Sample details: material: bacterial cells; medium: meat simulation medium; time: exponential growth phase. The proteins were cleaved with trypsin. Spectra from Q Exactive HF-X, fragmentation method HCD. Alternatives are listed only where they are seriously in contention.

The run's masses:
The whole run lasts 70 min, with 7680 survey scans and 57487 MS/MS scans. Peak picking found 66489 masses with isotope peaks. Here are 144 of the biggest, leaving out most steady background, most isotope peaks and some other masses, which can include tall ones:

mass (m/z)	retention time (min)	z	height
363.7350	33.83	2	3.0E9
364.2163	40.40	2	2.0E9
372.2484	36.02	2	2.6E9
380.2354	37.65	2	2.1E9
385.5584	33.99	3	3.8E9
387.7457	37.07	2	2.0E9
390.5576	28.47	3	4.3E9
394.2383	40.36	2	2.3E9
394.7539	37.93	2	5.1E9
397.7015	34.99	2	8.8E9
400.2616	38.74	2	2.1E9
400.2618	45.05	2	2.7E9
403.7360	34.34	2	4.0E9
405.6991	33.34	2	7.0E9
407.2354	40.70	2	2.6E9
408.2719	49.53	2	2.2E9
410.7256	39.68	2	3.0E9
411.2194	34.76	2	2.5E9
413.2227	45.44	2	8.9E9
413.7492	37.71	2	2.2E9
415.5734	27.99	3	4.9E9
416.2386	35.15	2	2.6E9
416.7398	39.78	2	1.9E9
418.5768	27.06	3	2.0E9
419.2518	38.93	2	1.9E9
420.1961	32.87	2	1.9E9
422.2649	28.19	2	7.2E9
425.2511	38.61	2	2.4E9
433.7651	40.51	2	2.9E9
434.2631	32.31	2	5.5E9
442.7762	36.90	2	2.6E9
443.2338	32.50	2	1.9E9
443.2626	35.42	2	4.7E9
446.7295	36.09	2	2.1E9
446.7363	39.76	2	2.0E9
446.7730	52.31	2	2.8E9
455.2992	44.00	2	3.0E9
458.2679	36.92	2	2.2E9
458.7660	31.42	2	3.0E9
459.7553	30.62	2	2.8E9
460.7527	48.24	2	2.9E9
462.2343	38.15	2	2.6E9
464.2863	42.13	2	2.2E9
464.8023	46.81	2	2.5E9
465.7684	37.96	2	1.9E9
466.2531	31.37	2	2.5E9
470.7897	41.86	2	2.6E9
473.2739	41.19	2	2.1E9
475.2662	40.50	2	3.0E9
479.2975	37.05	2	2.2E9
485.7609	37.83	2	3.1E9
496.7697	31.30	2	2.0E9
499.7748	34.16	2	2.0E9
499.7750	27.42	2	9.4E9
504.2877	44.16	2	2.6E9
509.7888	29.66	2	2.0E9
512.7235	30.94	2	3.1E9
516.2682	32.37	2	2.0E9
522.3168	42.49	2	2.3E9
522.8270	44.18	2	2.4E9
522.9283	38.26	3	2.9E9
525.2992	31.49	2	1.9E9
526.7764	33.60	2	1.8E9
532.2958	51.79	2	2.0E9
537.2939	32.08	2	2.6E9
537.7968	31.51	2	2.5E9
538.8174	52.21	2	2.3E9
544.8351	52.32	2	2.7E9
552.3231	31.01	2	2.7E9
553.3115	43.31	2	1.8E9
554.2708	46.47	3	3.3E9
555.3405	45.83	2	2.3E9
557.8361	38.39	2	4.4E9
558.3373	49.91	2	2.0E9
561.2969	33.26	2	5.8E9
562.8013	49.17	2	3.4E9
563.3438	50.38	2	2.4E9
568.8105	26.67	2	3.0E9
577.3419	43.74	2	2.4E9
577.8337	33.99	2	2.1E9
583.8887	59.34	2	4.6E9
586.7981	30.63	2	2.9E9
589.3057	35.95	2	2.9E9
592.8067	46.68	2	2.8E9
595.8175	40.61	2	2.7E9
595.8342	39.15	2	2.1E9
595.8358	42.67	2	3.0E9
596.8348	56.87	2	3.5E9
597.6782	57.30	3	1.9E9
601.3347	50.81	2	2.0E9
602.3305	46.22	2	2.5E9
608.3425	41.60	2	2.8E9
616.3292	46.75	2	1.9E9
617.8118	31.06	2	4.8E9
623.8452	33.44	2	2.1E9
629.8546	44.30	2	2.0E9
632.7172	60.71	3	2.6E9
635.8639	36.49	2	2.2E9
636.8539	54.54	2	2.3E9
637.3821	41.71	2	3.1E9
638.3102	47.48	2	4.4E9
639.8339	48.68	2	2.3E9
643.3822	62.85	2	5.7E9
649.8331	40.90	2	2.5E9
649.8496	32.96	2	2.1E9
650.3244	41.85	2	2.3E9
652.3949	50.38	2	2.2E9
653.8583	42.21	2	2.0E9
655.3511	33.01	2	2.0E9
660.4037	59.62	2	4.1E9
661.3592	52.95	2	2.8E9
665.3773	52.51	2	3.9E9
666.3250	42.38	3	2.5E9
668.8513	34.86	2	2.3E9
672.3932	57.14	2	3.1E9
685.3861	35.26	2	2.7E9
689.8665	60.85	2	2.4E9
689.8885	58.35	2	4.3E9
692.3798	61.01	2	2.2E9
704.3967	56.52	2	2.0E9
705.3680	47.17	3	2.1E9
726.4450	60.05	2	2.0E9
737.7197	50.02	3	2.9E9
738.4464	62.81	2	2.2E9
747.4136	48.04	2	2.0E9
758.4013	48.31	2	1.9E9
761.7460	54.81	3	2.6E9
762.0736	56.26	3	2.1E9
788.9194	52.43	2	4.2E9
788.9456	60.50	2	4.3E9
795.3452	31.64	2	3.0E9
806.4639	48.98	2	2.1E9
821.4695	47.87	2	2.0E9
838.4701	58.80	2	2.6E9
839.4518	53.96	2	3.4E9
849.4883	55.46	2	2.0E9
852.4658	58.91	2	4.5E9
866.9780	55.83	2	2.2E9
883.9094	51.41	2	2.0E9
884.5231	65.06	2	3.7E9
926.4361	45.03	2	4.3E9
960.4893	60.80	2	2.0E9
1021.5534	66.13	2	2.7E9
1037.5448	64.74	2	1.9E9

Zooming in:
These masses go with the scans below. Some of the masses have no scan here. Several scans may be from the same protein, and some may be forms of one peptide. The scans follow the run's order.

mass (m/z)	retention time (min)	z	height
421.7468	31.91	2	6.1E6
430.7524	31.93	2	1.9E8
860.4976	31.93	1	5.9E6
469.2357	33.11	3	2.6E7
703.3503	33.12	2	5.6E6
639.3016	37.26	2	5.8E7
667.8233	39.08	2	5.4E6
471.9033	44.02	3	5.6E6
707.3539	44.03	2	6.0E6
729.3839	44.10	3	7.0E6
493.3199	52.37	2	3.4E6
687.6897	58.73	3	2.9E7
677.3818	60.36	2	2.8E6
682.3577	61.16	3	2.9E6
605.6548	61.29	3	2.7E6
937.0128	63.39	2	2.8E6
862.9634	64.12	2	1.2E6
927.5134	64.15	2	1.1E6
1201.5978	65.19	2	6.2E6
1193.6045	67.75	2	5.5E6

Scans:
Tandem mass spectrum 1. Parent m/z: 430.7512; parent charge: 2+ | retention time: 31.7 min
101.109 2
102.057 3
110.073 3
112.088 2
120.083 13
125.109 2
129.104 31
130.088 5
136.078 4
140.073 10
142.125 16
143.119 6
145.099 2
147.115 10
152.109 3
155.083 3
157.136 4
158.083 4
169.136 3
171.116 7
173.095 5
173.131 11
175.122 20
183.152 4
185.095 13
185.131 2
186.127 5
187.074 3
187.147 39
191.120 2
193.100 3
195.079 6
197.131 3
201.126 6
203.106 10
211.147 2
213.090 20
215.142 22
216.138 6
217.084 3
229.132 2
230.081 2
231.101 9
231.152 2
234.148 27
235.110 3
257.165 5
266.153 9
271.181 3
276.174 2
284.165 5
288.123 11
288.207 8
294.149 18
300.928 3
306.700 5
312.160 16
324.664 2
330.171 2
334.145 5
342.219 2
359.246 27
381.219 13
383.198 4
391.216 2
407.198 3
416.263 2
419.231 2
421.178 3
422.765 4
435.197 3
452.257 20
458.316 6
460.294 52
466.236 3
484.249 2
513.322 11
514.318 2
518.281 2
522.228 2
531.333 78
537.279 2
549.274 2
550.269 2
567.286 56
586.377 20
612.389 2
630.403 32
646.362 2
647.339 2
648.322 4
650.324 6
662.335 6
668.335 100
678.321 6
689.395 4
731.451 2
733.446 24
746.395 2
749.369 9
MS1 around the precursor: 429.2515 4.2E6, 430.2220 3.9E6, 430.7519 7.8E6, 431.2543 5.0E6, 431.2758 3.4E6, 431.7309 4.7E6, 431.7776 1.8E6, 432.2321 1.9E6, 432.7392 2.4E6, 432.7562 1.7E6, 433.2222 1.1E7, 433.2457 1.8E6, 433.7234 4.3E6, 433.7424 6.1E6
Fragment assignments:
175.122 → y1
288.207 → y2
359.246 → y3
460.294 → y4
531.333 → y5
630.403 → y6
731.451 → y7
231.101 → b2
330.171 → b3
271.181 → y2-NH3
342.219 → y3-NH3
513.322 → y5-H2O
257.165 → y5-H2O++
612.389 → y6-H2O
306.700 → y6-H2O++
213.090 → b2-H2O
312.160 → b3-H2O
383.198 → b4-H2O
484.249 → b5-H2O
102.057 → a1
203.106 → a2
112.088 → immonium R-NH3
ID: ETVATAIR (prob. 99%)
From: Glycine--tRNA ligase beta subunit (glyS, A0A1D2LCX4)

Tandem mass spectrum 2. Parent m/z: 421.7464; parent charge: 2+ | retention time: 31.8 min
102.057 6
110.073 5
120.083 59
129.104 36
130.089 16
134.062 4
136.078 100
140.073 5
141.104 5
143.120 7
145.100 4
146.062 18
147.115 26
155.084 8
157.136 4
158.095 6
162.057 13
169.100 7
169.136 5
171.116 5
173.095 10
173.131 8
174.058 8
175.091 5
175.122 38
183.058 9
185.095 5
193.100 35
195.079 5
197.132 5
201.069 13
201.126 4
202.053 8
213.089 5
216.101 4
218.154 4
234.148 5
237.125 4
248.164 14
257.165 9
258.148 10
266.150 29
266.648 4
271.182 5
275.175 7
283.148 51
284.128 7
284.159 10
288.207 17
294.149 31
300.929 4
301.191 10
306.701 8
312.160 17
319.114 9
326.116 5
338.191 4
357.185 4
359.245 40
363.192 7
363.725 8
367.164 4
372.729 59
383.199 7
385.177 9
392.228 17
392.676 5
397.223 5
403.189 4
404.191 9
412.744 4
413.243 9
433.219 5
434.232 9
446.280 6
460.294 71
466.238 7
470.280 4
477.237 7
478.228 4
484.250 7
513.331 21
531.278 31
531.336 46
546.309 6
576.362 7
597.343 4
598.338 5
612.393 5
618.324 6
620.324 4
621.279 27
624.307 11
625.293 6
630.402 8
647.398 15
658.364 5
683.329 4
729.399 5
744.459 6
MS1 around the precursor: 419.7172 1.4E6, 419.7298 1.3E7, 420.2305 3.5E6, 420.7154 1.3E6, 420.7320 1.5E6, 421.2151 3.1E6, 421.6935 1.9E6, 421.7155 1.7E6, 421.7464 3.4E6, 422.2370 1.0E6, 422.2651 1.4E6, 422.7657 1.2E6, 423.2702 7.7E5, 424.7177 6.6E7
Compared with scan 1, this peptide measures about 18.01 Da lighter. Shared peaks include scan 1's y1, y2, y3, y4, y5 and y6. Shifted by that mass: that scan's b2 to 213.089, b3 to 312.160.
Fragment assignments:
175.122 → y1
288.207 → y2
359.245 → y3
460.294 → y4
531.336 → y5
630.402 → y6
213.089 → b2
312.160 → b3
383.199 → b4
484.250 → b5
158.095 → y1-NH3
271.182 → y2-NH3
257.165 → y5-H2O++
612.393 → y6-H2O
306.701 → y6-H2O++
195.079 → b2-H2O
294.149 → b3-H2O
466.238 → b5-H2O
185.095 → a2
412.744 → precursor-H2O++
102.057 → immonium E
ID: (pyro)-ETVATAIR (prob. 70%)
From: Glycine--tRNA ligase beta subunit (glyS, A0A1D2LCX4), if the peptide is right

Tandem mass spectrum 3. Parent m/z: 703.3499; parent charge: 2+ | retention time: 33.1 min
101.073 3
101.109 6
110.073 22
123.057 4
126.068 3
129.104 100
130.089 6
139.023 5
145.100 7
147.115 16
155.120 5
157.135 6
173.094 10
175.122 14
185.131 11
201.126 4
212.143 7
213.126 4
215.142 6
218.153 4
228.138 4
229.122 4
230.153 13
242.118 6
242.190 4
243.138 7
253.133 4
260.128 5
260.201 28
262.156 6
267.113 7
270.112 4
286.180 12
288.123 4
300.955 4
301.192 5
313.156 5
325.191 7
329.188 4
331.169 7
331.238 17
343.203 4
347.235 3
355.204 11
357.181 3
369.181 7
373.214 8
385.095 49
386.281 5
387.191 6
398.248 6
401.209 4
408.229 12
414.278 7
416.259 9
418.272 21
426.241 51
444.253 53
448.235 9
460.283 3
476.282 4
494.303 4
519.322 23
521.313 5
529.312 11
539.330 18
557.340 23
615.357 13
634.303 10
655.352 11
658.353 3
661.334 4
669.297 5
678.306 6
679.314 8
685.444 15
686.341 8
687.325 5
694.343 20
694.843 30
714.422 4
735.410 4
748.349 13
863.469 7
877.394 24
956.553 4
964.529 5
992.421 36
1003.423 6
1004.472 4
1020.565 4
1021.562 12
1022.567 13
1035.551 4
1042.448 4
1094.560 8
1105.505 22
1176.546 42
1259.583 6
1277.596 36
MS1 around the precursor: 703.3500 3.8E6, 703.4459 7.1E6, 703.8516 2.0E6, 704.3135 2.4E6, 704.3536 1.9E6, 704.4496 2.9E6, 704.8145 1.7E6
Fragment assignments:
175.122 → y1
262.156 → y2
448.235 → y3
634.303 → y5
748.349 → y6
877.394 → y7
992.421 → y8
1105.505 → y9
1176.546 → y10
1277.596 → y11
230.153 → b2
301.192 → b3
414.278 → b4
529.312 → b5
658.353 → b6
1259.583 → y11-H2O
212.143 → b2-H2O
213.126 → b2-NH3
101.109 → a1
386.281 → a4
694.343 → precursor-H2O++
694.843 → precursor-NH3++
286.180 → int(TAL)
401.209 → int(TALD)
ID: KTALDENGEWSR (prob. 99%)
From: Glycine--tRNA ligase beta subunit (glyS, A0A1D2LCX4)

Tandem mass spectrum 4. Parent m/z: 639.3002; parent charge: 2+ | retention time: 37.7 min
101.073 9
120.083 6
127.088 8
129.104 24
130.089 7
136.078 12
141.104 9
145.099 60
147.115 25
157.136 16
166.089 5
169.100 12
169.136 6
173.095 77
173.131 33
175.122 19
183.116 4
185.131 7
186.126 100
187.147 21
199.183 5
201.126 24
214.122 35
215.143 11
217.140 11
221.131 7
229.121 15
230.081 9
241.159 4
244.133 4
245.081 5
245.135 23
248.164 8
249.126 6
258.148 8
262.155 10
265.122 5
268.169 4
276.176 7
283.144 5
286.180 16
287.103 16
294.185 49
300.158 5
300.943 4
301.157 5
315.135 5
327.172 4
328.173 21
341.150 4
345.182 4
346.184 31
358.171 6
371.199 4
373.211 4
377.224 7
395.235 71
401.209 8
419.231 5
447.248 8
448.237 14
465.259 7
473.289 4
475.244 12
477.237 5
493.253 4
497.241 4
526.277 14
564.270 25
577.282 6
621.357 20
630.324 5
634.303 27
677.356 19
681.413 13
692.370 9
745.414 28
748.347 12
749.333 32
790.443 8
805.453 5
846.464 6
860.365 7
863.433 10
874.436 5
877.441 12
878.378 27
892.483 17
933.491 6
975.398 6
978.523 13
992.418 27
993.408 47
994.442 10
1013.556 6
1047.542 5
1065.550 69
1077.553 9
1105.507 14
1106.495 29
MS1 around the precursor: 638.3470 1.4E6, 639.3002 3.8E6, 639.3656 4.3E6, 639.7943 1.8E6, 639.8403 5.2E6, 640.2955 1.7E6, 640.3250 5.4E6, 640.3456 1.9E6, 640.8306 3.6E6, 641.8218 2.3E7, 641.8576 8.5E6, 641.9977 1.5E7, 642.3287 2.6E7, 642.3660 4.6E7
Compared with scan 3, this peptide measures about 128.10 Da lighter. Shared peaks include scan 3's y1, y2, y3, y5, y6, y8 and y9. Moved by the same mass: that scan's b3 to 173.095 (b2 here), b4 to 286.180 (b3 here), b5 to 401.209 (b4 here).
Fragment assignments:
175.122 → y1
262.155 → y2
448.237 → y3
577.282 → y4
634.303 → y5
748.347 → y6
992.418 → y8
1105.507 → y9
173.095 → b2
286.180 → b3
401.209 → b4
860.365 → y7-NH3
975.398 → y8-NH3
268.169 → b3-H2O
145.099 → a2
373.211 → a4
ID: TALDENGEWSR (prob. 99%)
From: Glycine--tRNA ligase beta subunit (glyS, A0A1D2LCX4)
Probably mixed in: DNGVSISSVAGSGK/2 at m/z 639.33, with y1 147.115, b2 230.081, b3 287.103, y5 419.231, y8 692.370, y9 805.453, y10 892.483

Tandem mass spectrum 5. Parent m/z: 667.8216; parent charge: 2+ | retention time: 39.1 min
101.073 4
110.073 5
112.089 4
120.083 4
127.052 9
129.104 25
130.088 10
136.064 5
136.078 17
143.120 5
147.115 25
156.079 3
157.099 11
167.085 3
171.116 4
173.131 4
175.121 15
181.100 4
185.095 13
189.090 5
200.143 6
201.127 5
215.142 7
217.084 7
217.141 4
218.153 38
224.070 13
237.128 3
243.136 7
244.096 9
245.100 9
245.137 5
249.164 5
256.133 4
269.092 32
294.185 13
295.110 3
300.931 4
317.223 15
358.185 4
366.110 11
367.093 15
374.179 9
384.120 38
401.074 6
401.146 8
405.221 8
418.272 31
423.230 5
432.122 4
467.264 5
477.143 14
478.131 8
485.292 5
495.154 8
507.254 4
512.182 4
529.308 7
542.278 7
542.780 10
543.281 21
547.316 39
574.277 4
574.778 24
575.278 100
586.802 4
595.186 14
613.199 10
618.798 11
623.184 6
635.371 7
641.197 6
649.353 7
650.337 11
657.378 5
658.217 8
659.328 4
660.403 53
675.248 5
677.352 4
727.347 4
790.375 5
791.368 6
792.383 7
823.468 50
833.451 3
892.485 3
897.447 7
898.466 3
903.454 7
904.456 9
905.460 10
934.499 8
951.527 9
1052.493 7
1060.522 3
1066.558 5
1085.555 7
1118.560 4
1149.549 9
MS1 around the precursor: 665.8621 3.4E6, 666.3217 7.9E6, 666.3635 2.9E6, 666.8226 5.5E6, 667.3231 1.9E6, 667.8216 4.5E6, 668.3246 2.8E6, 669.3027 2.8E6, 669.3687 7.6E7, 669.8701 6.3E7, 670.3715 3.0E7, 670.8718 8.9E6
Fragment assignments:
147.115 → y1
218.153 → y2
317.223 → y3
418.272 → y4
547.316 → y5
660.403 → y6
823.468 → y7
951.527 → y8
1066.558 → y9
269.092 → b3
384.120 → b4
512.182 → b5
675.248 → b6
129.104 → y1-H2O
130.088 → y1-NH3
200.143 → y2-H2O
201.127 → y2-NH3
529.308 → y5-H2O
934.499 → y8-NH3
467.264 → y8-H2O++
366.110 → b4-H2O
367.093 → b4-NH3
495.154 → b5-NH3
658.217 → b6-NH3
127.052 → a2
143.120 → int(VA-CO)
171.116 → int(VA)
215.142 → int(LE-CO)
243.136 → int(LE)
244.096 → int(DQ)
405.221 → int(QYL)
507.254 → int(YLET)
101.073 → immonium Q
136.078 → immonium Y
ID: N(-nh3)GNDQYLETVAK (prob. 35%); NGN(-nh3)DQYLETVAK (prob. 35%)
The site of the modification is ambiguous.
From: Glycine--tRNA ligase beta subunit (glyS, A0A1D2LCX4), if the peptide is right

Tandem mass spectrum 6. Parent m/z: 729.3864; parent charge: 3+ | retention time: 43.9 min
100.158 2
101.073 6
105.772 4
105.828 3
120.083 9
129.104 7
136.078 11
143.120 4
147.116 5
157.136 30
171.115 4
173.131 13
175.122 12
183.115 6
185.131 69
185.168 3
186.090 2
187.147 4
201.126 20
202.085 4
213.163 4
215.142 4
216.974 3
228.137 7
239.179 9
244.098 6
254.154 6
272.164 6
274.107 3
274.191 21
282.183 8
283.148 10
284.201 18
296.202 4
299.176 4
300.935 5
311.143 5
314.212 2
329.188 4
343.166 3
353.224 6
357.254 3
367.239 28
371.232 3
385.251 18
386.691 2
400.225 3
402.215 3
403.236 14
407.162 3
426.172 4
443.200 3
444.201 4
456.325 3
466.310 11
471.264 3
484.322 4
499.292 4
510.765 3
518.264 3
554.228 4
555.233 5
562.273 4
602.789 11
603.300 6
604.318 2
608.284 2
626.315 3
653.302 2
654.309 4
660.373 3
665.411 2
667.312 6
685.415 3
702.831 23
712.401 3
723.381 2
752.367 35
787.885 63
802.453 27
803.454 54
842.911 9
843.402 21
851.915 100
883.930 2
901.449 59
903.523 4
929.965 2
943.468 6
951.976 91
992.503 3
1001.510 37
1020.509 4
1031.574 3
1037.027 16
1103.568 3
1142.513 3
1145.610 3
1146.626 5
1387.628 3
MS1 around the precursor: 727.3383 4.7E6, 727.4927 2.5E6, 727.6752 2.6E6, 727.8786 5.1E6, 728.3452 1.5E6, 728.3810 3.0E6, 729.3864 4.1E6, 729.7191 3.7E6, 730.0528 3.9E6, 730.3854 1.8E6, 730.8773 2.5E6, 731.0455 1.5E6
Fragment assignments:
175.122 → y1
274.191 → y2
403.236 → y3
518.264 → y4
602.789 → y10++
667.312 → y11++
702.831 → y12++
752.367 → y13++
787.885 → y14++
851.915 → y15++
901.449 → y16++
951.976 → y17++
1001.510 → y18++
1037.027 → y19++
185.131 → b2
284.201 → b3
385.251 → b4
484.322 → b5
1387.628 → y12-NH3
842.911 → y15-H2O++
843.402 → y15-NH3++
943.468 → y17-NH3++
992.503 → y18-H2O++
367.239 → b4-H2O
466.310 → b5-H2O
665.411 → b7-H2O
157.136 → a2
357.254 → a4
456.325 → a5
723.381 → precursor-H2O+++
143.120 → int(AV-CO)
171.115 → int(AV)
173.131 → int(VT-CO)
183.115 → int(VT-H2O)
201.126 → int(VT)
228.137 → int(VQ)
254.154 → int(AVT-H2O)
272.164 → int(AVT)
299.176 → int(VQA)
329.188 → int(TVQ)
371.232 → int(AVTV)
400.225 → int(TVQA)
101.073 → immonium Q
ID: LAVTVQAVAESQADREDEVR (prob. 99%)
From: Glycine--tRNA ligase beta subunit (glyS, A0A1D2LCX4)

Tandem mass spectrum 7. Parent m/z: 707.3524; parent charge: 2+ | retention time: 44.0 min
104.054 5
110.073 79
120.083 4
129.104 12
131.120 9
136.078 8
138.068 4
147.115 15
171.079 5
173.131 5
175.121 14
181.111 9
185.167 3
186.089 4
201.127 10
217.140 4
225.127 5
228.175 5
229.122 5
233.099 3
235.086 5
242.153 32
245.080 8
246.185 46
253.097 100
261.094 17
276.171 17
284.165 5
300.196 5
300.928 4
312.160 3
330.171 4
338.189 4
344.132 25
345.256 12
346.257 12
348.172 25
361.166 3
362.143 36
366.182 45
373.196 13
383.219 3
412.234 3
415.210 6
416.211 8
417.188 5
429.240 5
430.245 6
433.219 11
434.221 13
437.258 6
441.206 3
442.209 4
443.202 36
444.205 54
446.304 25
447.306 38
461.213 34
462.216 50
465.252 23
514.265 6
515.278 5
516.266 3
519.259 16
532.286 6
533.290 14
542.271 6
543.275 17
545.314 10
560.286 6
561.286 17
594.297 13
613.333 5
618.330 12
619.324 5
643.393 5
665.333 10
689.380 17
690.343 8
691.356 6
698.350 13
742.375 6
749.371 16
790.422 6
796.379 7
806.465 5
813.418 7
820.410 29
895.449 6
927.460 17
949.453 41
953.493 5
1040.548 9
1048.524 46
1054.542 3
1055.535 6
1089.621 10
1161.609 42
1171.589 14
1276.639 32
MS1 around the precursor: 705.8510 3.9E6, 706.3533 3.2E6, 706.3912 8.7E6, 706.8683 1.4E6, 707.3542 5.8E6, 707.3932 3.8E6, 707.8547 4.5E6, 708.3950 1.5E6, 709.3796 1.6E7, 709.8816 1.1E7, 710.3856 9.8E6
Fragment assignments:
175.121 → y1
276.171 → y2
519.259 → y5
618.330 → y6
749.371 → y7
820.410 → y8
949.453 → y9
1048.524 → y10
1161.609 → y11
1276.639 → y12
253.097 → b2
366.182 → b3
465.252 → b4
594.297 → b5
665.333 → b6
796.379 → b7
895.449 → b8
235.086 → b2-H2O
348.172 → b3-H2O
338.189 → a3
437.258 → a4
698.350 → precursor-H2O++
201.127 → int(DI-CO)
229.122 → int(DI)
104.054 → immonium M
110.073 → immonium H
ID: HDIVEAMVGGETR (prob. 99%)
From: Glycine--tRNA ligase beta subunit (glyS, A0A1D2LCX4)

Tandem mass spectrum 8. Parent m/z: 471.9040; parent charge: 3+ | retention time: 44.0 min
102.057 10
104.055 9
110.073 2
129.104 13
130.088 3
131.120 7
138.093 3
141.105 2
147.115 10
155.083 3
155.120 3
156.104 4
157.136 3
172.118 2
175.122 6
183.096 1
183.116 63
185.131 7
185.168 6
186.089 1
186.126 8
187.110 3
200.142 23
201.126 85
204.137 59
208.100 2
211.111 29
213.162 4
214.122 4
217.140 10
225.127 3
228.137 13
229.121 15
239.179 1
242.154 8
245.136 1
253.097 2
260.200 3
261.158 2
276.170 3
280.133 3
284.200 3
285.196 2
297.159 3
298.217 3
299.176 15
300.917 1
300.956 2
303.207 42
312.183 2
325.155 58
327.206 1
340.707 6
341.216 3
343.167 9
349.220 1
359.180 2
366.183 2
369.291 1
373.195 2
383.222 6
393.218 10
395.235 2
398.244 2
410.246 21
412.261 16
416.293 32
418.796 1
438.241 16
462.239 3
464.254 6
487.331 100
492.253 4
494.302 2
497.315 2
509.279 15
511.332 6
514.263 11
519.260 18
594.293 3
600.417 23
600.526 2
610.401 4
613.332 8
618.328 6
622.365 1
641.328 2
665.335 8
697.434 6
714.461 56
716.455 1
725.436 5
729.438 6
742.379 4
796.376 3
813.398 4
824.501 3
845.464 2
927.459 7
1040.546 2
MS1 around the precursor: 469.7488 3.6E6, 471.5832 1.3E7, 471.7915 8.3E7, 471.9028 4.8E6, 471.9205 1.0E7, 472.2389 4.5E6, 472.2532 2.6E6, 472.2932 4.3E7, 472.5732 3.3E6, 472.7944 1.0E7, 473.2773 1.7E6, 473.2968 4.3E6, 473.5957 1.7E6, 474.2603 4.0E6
The same neutral mass as scan 7, in a different charge state and at about the same time. The peaks in common include scan 7's b3, b5, b6, b7, y1, y2, y5 and y6.
Fragment assignments:
175.122 → y1
276.170 → y2
462.239 → y4
519.260 → y5
618.328 → y6
253.097 → b2
366.183 → b3
594.293 → b5
665.335 → b6
796.376 → b7
102.057 → immonium E
104.055 → immonium M
110.073 → immonium H
ID: HDIVEAMVGGETR (prob. 90%)
From: Glycine--tRNA ligase beta subunit (glyS, A0A1D2LCX4)
Probably mixed in: LQMINAEVMAHR/3 at m/z 471.58, with b2 242.154, y2 312.183, b3 373.195, y3 383.222, y4 514.263, y5 613.332, y6 742.379, y8 927.459, y9 1040.546

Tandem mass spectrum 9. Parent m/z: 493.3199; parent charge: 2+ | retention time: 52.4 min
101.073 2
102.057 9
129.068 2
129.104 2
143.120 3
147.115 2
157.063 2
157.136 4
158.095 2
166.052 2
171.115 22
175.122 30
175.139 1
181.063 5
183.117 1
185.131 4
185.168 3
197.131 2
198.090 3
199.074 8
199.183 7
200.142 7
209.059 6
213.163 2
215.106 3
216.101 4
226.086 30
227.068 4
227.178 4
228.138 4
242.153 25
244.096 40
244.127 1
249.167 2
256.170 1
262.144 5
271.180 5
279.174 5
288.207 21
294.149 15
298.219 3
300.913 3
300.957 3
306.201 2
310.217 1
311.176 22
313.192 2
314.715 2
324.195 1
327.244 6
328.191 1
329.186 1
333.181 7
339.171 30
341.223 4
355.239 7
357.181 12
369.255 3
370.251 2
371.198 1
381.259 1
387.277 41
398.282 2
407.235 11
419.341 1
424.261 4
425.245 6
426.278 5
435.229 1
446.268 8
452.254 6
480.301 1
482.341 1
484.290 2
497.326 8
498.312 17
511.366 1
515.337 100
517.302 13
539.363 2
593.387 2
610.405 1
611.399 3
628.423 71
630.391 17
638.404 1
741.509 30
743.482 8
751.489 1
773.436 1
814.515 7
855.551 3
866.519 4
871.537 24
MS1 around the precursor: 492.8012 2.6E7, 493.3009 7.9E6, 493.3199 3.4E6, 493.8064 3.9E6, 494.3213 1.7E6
Fragment assignments:
147.115 → y1
262.144 → y2
333.181 → y3
446.268 → y4
517.302 → y5
630.391 → y6
743.482 → y7
814.515 → y8
871.537 → y9
171.115 → b2
242.153 → b3
355.239 → b4
539.363 → b6
129.104 → y1-H2O
143.120 → a2
327.244 → a4
511.366 → a6
ID: IGALLALADK with an M+1 precursor (prob. 99%)
From: Glycine--tRNA ligase beta subunit (glyS, A0A1D2LCX4)

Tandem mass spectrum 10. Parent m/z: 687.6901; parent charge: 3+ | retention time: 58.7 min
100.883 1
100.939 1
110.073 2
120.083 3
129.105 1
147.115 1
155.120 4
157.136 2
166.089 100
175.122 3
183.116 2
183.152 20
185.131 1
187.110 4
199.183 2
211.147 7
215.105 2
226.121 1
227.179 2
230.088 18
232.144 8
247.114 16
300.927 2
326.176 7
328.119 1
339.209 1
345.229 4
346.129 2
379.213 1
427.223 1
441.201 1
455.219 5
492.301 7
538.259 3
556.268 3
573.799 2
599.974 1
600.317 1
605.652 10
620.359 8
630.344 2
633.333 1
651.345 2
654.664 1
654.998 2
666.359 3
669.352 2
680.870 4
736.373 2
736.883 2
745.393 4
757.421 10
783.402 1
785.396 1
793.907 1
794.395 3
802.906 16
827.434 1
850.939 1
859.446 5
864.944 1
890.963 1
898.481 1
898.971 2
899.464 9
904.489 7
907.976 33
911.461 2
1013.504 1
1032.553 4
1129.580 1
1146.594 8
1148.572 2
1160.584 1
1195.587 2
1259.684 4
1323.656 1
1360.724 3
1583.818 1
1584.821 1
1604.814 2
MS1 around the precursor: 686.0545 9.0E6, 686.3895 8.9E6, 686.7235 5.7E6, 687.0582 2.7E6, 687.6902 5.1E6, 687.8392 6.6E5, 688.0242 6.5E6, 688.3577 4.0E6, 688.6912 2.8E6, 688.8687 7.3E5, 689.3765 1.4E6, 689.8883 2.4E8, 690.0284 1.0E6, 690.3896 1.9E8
Fragment assignments:
175.122 → y1
232.144 → y2
345.229 → y3
492.301 → y4
620.359 → y5
757.421 → y6
379.213 → y6++
904.489 → y7
1032.553 → y8
1146.594 → y9
573.799 → y9++
1259.684 → y10
630.344 → y10++
1360.724 → y11
680.870 → y11++
745.393 → y12++
1604.814 → y13
802.906 → y13++
859.446 → y14++
907.976 → y15++
605.652 → y15+++
654.664 → y16+++
247.114 → b2
1129.580 → y9-NH3
736.883 → y12-NH3++
793.907 → y13-H2O++
794.395 → y13-NH3++
850.939 → y14-NH3++
898.971 → y15-H2O++
899.464 → y15-NH3++
183.116 → b2-CH4SO
666.359 → precursor-CH4SO+++
183.152 → int(PI-CO)
211.147 → int(PI)
326.176 → int(PID)
328.119 → int(DET-H2O)
346.129 → int(DET)
455.219 → int(PIDE)
556.268 → int(PIDET)
669.352 → int(PIDETL)
110.073 → immonium H
120.083 → immonium F
654.998 → y16+++ isotope
ID: VM(ox)PIDETLNQFHQFLGR (prob. 99%)
From: Glycine--tRNA ligase beta subunit (glyS, A0A1D2LCX4)

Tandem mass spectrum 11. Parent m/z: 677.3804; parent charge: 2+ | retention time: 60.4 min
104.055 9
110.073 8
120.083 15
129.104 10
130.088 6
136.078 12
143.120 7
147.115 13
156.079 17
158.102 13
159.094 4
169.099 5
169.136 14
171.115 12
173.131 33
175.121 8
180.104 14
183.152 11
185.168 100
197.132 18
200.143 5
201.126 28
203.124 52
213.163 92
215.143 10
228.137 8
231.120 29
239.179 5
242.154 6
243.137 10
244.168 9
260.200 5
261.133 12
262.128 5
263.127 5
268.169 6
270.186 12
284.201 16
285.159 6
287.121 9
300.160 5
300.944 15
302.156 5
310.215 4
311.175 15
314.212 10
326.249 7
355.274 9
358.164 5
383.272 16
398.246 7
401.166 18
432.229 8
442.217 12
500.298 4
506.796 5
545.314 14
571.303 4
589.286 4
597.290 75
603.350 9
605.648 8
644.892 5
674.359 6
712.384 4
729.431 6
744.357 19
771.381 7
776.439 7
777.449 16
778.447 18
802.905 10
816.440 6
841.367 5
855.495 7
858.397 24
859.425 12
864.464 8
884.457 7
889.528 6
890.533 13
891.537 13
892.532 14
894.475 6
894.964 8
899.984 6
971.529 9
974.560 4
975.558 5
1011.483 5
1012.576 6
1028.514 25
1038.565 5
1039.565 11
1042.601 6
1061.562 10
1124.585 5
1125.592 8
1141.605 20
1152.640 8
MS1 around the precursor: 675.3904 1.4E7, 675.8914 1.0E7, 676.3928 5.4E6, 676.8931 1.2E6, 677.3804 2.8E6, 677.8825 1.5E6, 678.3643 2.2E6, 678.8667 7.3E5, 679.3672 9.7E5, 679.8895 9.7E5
Fragment assignments:
156.079 → y1
287.121 → y2
401.166 → y3
597.290 → y5
744.357 → y6
858.397 → y7
1028.514 → y9
1141.605 → y10
571.303 → y10++
213.163 → b2
326.249 → b3
383.272 → b4
1011.483 → y9-NH3
185.168 → a2
355.274 → a4
270.186 → int(VLG)
284.201 → int(LGL)
285.159 → int(GLN)
311.175 → int(PVN)
398.246 → int(LGLN)
432.229 → int(GLNF)
442.217 → int(PVNM)
104.055 → immonium M
110.073 → immonium H
120.083 → immonium F
ID: IVLGLNFPVNMH (prob. 99%)
From: Glycine--tRNA ligase beta subunit (glyS, A0A1D2LCX4)

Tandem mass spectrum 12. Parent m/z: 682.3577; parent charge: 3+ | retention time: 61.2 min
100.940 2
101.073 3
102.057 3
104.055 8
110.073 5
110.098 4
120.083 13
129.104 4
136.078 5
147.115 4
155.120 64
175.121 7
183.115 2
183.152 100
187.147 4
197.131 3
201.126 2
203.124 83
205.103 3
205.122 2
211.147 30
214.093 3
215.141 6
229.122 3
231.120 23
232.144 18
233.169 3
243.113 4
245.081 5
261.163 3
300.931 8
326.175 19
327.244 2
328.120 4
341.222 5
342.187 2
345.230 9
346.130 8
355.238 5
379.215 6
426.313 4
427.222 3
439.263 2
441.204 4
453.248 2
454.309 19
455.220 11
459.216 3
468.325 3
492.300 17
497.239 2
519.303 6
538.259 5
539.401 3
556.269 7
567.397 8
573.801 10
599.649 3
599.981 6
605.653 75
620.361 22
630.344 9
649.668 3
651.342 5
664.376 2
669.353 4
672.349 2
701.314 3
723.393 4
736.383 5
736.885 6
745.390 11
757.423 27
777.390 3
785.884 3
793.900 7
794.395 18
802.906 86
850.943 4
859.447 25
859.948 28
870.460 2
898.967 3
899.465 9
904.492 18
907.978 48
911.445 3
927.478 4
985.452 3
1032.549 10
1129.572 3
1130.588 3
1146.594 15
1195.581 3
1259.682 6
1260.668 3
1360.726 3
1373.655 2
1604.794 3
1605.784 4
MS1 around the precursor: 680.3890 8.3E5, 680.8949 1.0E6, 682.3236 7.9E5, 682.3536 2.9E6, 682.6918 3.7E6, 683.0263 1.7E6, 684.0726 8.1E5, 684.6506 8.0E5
Against scan 10, the neutral mass is about 16.00 Da lighter. The peaks in common include that scan's y10++, y11, y12++, y13, y13++, y14++, y15++ and y15+++. Moved by the same mass: that scan's b2 to 231.120.
Fragment assignments:
175.121 → y1
232.144 → y2
345.230 → y3
492.300 → y4
620.361 → y5
757.423 → y6
379.215 → y6++
904.492 → y7
1032.549 → y8
1146.594 → y9
573.801 → y9++
1259.682 → y10
630.344 → y10++
1360.726 → y11
745.390 → y12++
1604.794 → y13
802.906 → y13++
859.447 → y14++
907.978 → y15++
605.653 → y15+++
231.120 → b2
899.465 → b8
777.390 → b13++
1129.572 → y9-NH3
672.349 → y11-NH3++
736.383 → y12-H2O++
736.885 → y12-NH3++
793.900 → y13-H2O++
794.395 → y13-NH3++
850.943 → y14-NH3++
898.967 → y15-H2O++
203.124 → a2
183.152 → int(PI-CO)
187.147 → int(TL-CO)
197.131 → int(TL-H2O)
201.126 → int(ID-CO)
211.147 → int(PI)
215.141 → int(TL)
229.122 → int(ID)
233.169 → int(FL-CO)
243.113 → int(NQ)
245.081 → int(DE)
261.163 → int(FL)
326.175 → int(PID)
328.120 → int(DET-H2O)
342.187 → int(MPI)
346.130 → int(DET)
455.220 → int(PIDE)
459.216 → int(IDET)
556.269 → int(PIDET)
669.353 → int(PIDETL)
101.073 → immonium Q
102.057 → immonium E
104.055 → immonium M
110.073 → immonium H
120.083 → immonium F
859.948 → y14++ isotope
1605.784 → y13 isotope
ID: VMPIDETLNQFHQFLGR (prob. 99%)
From: Glycine--tRNA ligase beta subunit (glyS, A0A1D2LCX4)

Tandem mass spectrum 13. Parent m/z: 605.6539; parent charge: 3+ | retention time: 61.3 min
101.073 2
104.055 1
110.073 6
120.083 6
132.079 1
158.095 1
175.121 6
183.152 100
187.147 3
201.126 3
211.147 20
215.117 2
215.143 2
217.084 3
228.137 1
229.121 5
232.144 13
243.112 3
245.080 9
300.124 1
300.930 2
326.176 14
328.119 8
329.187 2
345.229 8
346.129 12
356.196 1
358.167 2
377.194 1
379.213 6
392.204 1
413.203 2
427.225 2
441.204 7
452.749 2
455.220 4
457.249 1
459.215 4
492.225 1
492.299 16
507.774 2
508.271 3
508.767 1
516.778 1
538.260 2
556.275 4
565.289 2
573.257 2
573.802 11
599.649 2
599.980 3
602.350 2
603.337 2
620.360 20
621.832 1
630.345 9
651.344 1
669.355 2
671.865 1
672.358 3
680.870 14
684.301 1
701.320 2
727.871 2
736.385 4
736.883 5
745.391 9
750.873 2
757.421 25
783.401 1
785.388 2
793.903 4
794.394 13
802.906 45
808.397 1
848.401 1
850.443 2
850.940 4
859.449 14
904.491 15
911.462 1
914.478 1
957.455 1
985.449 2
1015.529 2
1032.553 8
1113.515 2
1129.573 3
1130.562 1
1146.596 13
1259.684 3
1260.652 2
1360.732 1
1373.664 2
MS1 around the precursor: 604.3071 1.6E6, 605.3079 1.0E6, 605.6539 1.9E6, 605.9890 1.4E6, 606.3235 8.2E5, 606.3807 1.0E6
Relative to scan 12, this peptide measures about 230.11 Da lighter. Recurring here: scan 12's y9, y9++, y10, y10++, y11, y12++, y13++ and y14++. Shifted by that mass: that scan's b8 to 669.355 (b6 here).
Fragment assignments:
175.121 → y1
232.144 → y2
345.229 → y3
492.299 → y4
620.360 → y5
757.421 → y6
379.213 → y6++
904.491 → y7
452.749 → y7++
1032.553 → y8
516.778 → y8++
1146.596 → y9
573.802 → y9++
1259.684 → y10
630.345 → y10++
1360.732 → y11
680.870 → y11++
745.391 → y12++
802.906 → y13++
859.449 → y14++
211.147 → b2
326.176 → b3
455.220 → b4
669.355 → b6
783.401 → b7
911.462 → b8
158.095 → y1-NH3
215.117 → y2-NH3
603.337 → y5-NH3
1015.529 → y8-NH3
508.271 → y8-NH3++
1129.573 → y9-NH3
565.289 → y9-NH3++
621.832 → y10-NH3++
671.865 → y11-H2O++
672.358 → y11-NH3++
736.385 → y12-H2O++
736.883 → y12-NH3++
793.903 → y13-H2O++
794.394 → y13-NH3++
850.443 → y14-H2O++
850.940 → y14-NH3++
538.260 → b5-H2O
651.344 → b6-H2O
183.152 → a2
427.225 → a4
599.649 → precursor-H2O+++
599.980 → precursor-NH3+++
187.147 → int(TL-CO)
201.126 → int(ID-CO)
215.143 → int(TL)
217.084 → int(DE-CO)
228.137 → int(LN)
229.121 → int(ID)
243.112 → int(NQ)
245.080 → int(DE)
328.119 → int(DET-H2O)
329.187 → int(TLN)
346.129 → int(DET)
356.196 → int(LNQ)
358.167 → int(IDE)
457.249 → int(TLNQ)
459.215 → int(IDET)
101.073 → immonium Q
110.073 → immonium H
120.083 → immonium F
ID: PIDETLNQFHQFLGR (prob. 99%)
From: Glycine--tRNA ligase beta subunit (glyS, A0A1D2LCX4)

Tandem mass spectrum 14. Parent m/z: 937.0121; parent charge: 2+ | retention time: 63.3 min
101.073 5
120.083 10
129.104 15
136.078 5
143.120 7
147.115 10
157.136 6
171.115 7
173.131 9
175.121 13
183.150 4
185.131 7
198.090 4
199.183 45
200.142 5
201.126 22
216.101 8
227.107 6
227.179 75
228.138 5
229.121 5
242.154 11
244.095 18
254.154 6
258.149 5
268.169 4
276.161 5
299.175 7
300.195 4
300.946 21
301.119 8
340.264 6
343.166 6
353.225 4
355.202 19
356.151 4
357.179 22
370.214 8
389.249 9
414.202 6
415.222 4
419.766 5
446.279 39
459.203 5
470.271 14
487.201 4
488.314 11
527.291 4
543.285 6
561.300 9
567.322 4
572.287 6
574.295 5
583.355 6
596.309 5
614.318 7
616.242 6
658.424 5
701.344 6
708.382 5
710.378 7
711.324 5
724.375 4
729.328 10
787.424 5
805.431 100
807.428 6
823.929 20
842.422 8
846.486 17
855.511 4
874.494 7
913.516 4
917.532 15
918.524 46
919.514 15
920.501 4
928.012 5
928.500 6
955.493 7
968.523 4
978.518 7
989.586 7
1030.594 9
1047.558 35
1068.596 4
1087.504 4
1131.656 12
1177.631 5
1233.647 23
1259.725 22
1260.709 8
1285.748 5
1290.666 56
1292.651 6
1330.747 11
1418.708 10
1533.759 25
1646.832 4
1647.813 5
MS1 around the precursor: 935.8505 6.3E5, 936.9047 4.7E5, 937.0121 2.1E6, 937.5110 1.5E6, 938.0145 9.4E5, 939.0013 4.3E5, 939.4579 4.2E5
Fragment assignments:
175.121 → y1
389.249 → y3
446.279 → y4
561.300 → y5
708.382 → y6
805.431 → y7
918.524 → y8
1047.558 → y9
1233.647 → y10
1290.666 → y11
1418.708 → y12
1533.759 → y13
1646.832 → y14
823.929 → y14++
227.179 → b2
340.264 → b3
583.355 → b5
955.493 → b8
1068.596 → b9
543.285 → y5-H2O
787.424 → y7-H2O
701.344 → y12-NH3++
199.183 → a2
928.012 → precursor-H2O++
928.500 → precursor-NH3++
201.126 → int(IN(deam)-CO)
216.101 → int(N(deam)Q-CO)
229.121 → int(IN(deam))
244.095 → int(N(deam)Q)
301.119 → int(N(deam)QG)
357.179 → int(IN(deam)Q)
414.202 → int(IN(deam)QG)
470.271 → int(LIN(deam)Q)
487.201 → int(N(deam)QGW)
101.073 → immonium Q
120.083 → immonium F
ID: ILIN(deam)QGWELPFDGTIR (prob. 95%)
From: Glycine--tRNA ligase beta subunit (glyS, A0A1D2LCX4)

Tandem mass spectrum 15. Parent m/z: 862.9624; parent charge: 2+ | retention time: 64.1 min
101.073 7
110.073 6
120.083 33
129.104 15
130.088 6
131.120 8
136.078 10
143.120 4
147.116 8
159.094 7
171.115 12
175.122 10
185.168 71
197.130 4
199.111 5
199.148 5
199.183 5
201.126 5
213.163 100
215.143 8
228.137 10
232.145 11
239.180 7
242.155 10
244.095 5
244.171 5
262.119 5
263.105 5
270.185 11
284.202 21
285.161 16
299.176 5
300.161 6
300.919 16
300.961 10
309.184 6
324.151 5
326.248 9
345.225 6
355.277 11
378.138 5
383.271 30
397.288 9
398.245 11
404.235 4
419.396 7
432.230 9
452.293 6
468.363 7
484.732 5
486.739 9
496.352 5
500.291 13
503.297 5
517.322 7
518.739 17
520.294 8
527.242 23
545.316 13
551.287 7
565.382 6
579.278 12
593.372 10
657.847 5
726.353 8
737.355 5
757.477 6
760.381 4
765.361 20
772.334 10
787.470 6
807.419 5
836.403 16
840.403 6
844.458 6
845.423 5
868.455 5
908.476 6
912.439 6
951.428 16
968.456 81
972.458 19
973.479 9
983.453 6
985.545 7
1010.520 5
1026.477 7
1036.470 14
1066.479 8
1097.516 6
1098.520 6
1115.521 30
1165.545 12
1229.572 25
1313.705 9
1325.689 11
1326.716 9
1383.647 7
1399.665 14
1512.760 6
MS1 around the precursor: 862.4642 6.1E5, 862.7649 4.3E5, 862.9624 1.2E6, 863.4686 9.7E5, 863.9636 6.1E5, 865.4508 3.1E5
Against scan 11, this peptide measures about 371.16 Da heavier. Shared peaks include scan 11's b2, b3 and b4. Moved by the same mass: scan 11's y1 to 527.242 (y4 here), y3 to 772.334 (y6 here), y5 to 968.456 (y8 here), y6 to 1115.521 (y9 here), y7 to 1229.572 (y10 here).
Fragment assignments:
527.242 → y4
772.334 → y6
968.456 → y8
484.732 → y8++
1115.521 → y9
1229.572 → y10
1399.665 → y12
1512.760 → y13
213.163 → b2
326.248 → b3
383.271 → b4
496.352 → b5
757.477 → b7
951.428 → y8-NH3
593.372 → b6-NH3
185.168 → a2
355.277 → a4
468.363 → a5
143.120 → int(LG-CO)
171.115 → int(LG)
197.130 → int(PV)
228.137 → int(LN)
270.185 → int(VLG)
284.202 → int(LGL)
285.161 → int(GLN)
324.151 → int(HW)
398.245 → int(LGLN)
432.230 → int(GLNF)
579.278 → int(PVNMH)
765.361 → int(PVNMHW)
110.073 → immonium H
120.083 → immonium F
159.094 → immonium W
ID: IVLGLNFPVNMHWAN (prob. 99%)
From: Glycine--tRNA ligase beta subunit (glyS, A0A1D2LCX4)

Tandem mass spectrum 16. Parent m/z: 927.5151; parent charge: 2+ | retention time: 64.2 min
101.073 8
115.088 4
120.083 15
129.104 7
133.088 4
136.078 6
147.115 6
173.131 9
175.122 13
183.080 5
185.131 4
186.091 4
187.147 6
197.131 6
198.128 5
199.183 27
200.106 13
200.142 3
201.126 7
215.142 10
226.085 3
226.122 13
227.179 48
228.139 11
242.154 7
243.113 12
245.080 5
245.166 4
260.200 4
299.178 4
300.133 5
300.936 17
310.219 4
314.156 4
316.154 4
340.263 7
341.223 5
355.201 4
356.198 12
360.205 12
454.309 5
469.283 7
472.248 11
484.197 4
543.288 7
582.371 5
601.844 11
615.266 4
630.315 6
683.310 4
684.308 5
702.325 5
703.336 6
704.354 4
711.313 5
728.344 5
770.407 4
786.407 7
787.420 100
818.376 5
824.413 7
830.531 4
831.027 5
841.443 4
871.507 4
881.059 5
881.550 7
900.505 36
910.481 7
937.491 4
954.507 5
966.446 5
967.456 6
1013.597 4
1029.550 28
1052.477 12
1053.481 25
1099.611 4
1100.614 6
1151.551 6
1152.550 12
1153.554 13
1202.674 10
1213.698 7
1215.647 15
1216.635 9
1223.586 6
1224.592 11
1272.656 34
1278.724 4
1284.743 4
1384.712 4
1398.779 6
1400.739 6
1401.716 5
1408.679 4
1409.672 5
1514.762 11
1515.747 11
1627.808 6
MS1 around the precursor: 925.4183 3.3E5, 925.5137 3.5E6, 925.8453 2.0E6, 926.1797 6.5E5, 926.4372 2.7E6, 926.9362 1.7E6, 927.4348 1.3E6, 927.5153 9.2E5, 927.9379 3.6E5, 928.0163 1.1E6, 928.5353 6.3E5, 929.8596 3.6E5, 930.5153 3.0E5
Fragment assignments:
175.122 → y1
787.420 → y7
900.505 → y8
1029.550 → y9
1272.656 → y11
1514.762 → y13
227.179 → b2
340.263 → b3
454.309 → b4
582.371 → b5
954.507 → b8
937.491 → b8-NH3
199.183 → a2
300.133 → int(NQG)
341.223 → int(LIN)
356.198 → int(INQ)
469.283 → int(LINQ)
101.073 → immonium Q
120.083 → immonium F
ID: ILINQGWELPFD(-h2o)GTIR (prob. 50%); ILINQGWELPFDGT(-h2o)IR (prob. 40%)
The site of the modification is ambiguous.
From: Glycine--tRNA ligase beta subunit (glyS, A0A1D2LCX4)

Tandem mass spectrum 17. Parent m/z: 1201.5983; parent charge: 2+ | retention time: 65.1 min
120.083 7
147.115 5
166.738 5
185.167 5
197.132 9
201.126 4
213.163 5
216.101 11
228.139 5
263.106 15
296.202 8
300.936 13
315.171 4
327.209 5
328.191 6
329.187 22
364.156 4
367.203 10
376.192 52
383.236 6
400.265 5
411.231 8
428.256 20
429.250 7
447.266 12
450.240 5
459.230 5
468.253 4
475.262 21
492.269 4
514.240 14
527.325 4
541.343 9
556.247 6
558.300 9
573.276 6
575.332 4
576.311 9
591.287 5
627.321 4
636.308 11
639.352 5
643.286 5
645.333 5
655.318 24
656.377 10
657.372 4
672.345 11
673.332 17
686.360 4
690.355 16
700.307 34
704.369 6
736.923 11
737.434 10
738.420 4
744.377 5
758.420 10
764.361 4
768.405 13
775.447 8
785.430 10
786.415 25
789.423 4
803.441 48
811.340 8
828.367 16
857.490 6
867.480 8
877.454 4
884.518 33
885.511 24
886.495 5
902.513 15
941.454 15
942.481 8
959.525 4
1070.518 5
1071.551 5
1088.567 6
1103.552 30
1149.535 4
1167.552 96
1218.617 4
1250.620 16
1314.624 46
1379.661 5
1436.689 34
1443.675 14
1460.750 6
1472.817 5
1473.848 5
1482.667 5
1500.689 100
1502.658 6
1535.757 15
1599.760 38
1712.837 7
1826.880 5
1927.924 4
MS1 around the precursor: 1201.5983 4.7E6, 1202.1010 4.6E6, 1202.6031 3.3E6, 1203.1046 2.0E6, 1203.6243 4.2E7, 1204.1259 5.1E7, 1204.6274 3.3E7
Fragment assignments:
147.115 → y1
367.203 → y3
514.240 → y4
643.286 → y5
700.307 → y6
828.367 → y7
941.454 → y8
1167.552 → y10
1314.624 → y11
1443.675 → y12
1500.689 → y13
1599.760 → y14
1712.837 → y15
1826.880 → y16
1927.924 → y17
263.106 → b2
376.192 → b3
475.262 → b4
576.311 → b5
690.355 → b6
803.441 → b7
902.513 → b8
959.525 → b9
450.240 → y4-CH4SO
636.308 → y6-CH4SO
811.340 → y7-NH3
877.454 → y8-CH4SO
1103.552 → y10-CH4SO
1149.535 → y10-H2O
1250.620 → y11-CH4SO
1379.661 → y12-CH4SO
1436.689 → y13-CH4SO
1482.667 → y13-H2O
1535.757 → y14-CH4SO
558.300 → b5-H2O
672.345 → b6-H2O
673.332 → b6-NH3
785.430 → b7-H2O
786.415 → b7-NH3
1071.551 → b10-NH3
1218.617 → b11-NH3
447.266 → a4
775.447 → a7
185.167 → int(LV-CO)
201.126 → int(VT)
213.163 → int(LV)
216.101 → int(TN)
228.139 → int(NL)
315.171 → int(VTN)
327.209 → int(NLV)
328.191 → int(DLV)
329.187 → int(TNL)
428.256 → int(LVTN)
468.253 → int(PELQ)
120.083 → immonium F
ID: FDLVTNLVGEFPELQGEM(ox)GYK (prob. 99%)
From: Glycine--tRNA ligase beta subunit (glyS, A0A1D2LCX4)

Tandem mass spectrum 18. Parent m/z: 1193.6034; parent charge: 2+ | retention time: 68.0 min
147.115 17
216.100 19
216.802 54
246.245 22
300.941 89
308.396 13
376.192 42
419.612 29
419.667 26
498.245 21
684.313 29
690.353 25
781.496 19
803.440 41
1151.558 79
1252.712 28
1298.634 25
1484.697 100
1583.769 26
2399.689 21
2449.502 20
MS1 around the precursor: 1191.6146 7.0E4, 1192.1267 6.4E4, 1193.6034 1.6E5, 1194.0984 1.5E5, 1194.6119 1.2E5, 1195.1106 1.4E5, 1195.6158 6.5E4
Compared with scan 17, this peptide measures about 15.99 Da lighter. Shared peaks include that scan's b3, b6, b7 and y1. Moved by the same mass: scan 17's y4 to 498.245, y6 to 684.313, y10 to 1151.558, y11 to 1298.634, y13 to 1484.697.
Fragment assignments:
147.115 → y1
498.245 → y4
684.313 → y6
1151.558 → y10
1298.634 → y11
1484.697 → y13
1583.769 → y14
376.192 → b3
690.353 → b6
803.440 → b7
216.100 → int(TN)
ID: FDLVTNLVGEFPELQGEMGYK (prob. 90%)
From: Glycine--tRNA ligase beta subunit (glyS, A0A1D2LCX4)

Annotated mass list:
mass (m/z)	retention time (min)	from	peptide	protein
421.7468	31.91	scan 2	(pyro)-ETVATAIR (uncertain)	glyS, if the peptide is right
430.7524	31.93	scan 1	ETVATAIR	glyS
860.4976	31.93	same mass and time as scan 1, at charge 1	ETVATAIR	glyS
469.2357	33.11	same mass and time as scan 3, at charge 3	KTALDENGEWSR	glyS
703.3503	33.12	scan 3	KTALDENGEWSR	glyS
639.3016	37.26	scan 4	TALDENGEWSR	glyS
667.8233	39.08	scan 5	N(-nh3)GNDQYLETVAK (only a guess)	glyS, if the peptide is right
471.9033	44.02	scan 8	HDIVEAMVGGETR	glyS
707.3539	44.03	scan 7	HDIVEAMVGGETR	glyS
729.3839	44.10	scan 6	LAVTVQAVAESQADREDEVR	glyS
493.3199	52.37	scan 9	IGALLALADK with an M+1 precursor	glyS
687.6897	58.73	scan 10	VM(ox)PIDETLNQFHQFLGR	glyS
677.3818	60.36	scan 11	IVLGLNFPVNMH	glyS
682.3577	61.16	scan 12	VMPIDETLNQFHQFLGR	glyS
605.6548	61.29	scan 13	PIDETLNQFHQFLGR	glyS
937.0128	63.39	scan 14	ILIN(deam)QGWELPFDGTIR	glyS
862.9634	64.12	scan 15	IVLGLNFPVNMHWAN	glyS
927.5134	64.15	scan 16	ILINQGWELPFD(-h2o)GTIR (site uncertain)	glyS
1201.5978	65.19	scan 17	FDLVTNLVGEFPELQGEM(ox)GYK	glyS
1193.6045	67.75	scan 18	FDLVTNLVGEFPELQGEMGYK	glyS

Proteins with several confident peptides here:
- Scans 1, 3, 4, 6, 7, 8, 9, 10, 11, 12, 13, 14, 15, 16, 17 and 18: 12 peptides of Glycine--tRNA ligase beta subunit (glyS, A0A1D2LCX4). These scans cover residues 53-72, 77-88, 136-150, 394-414, 423-430, 447-456, 489-504, 517-533 and 546-558 of its 688 residues. Scans 2 and 5 may belong here too.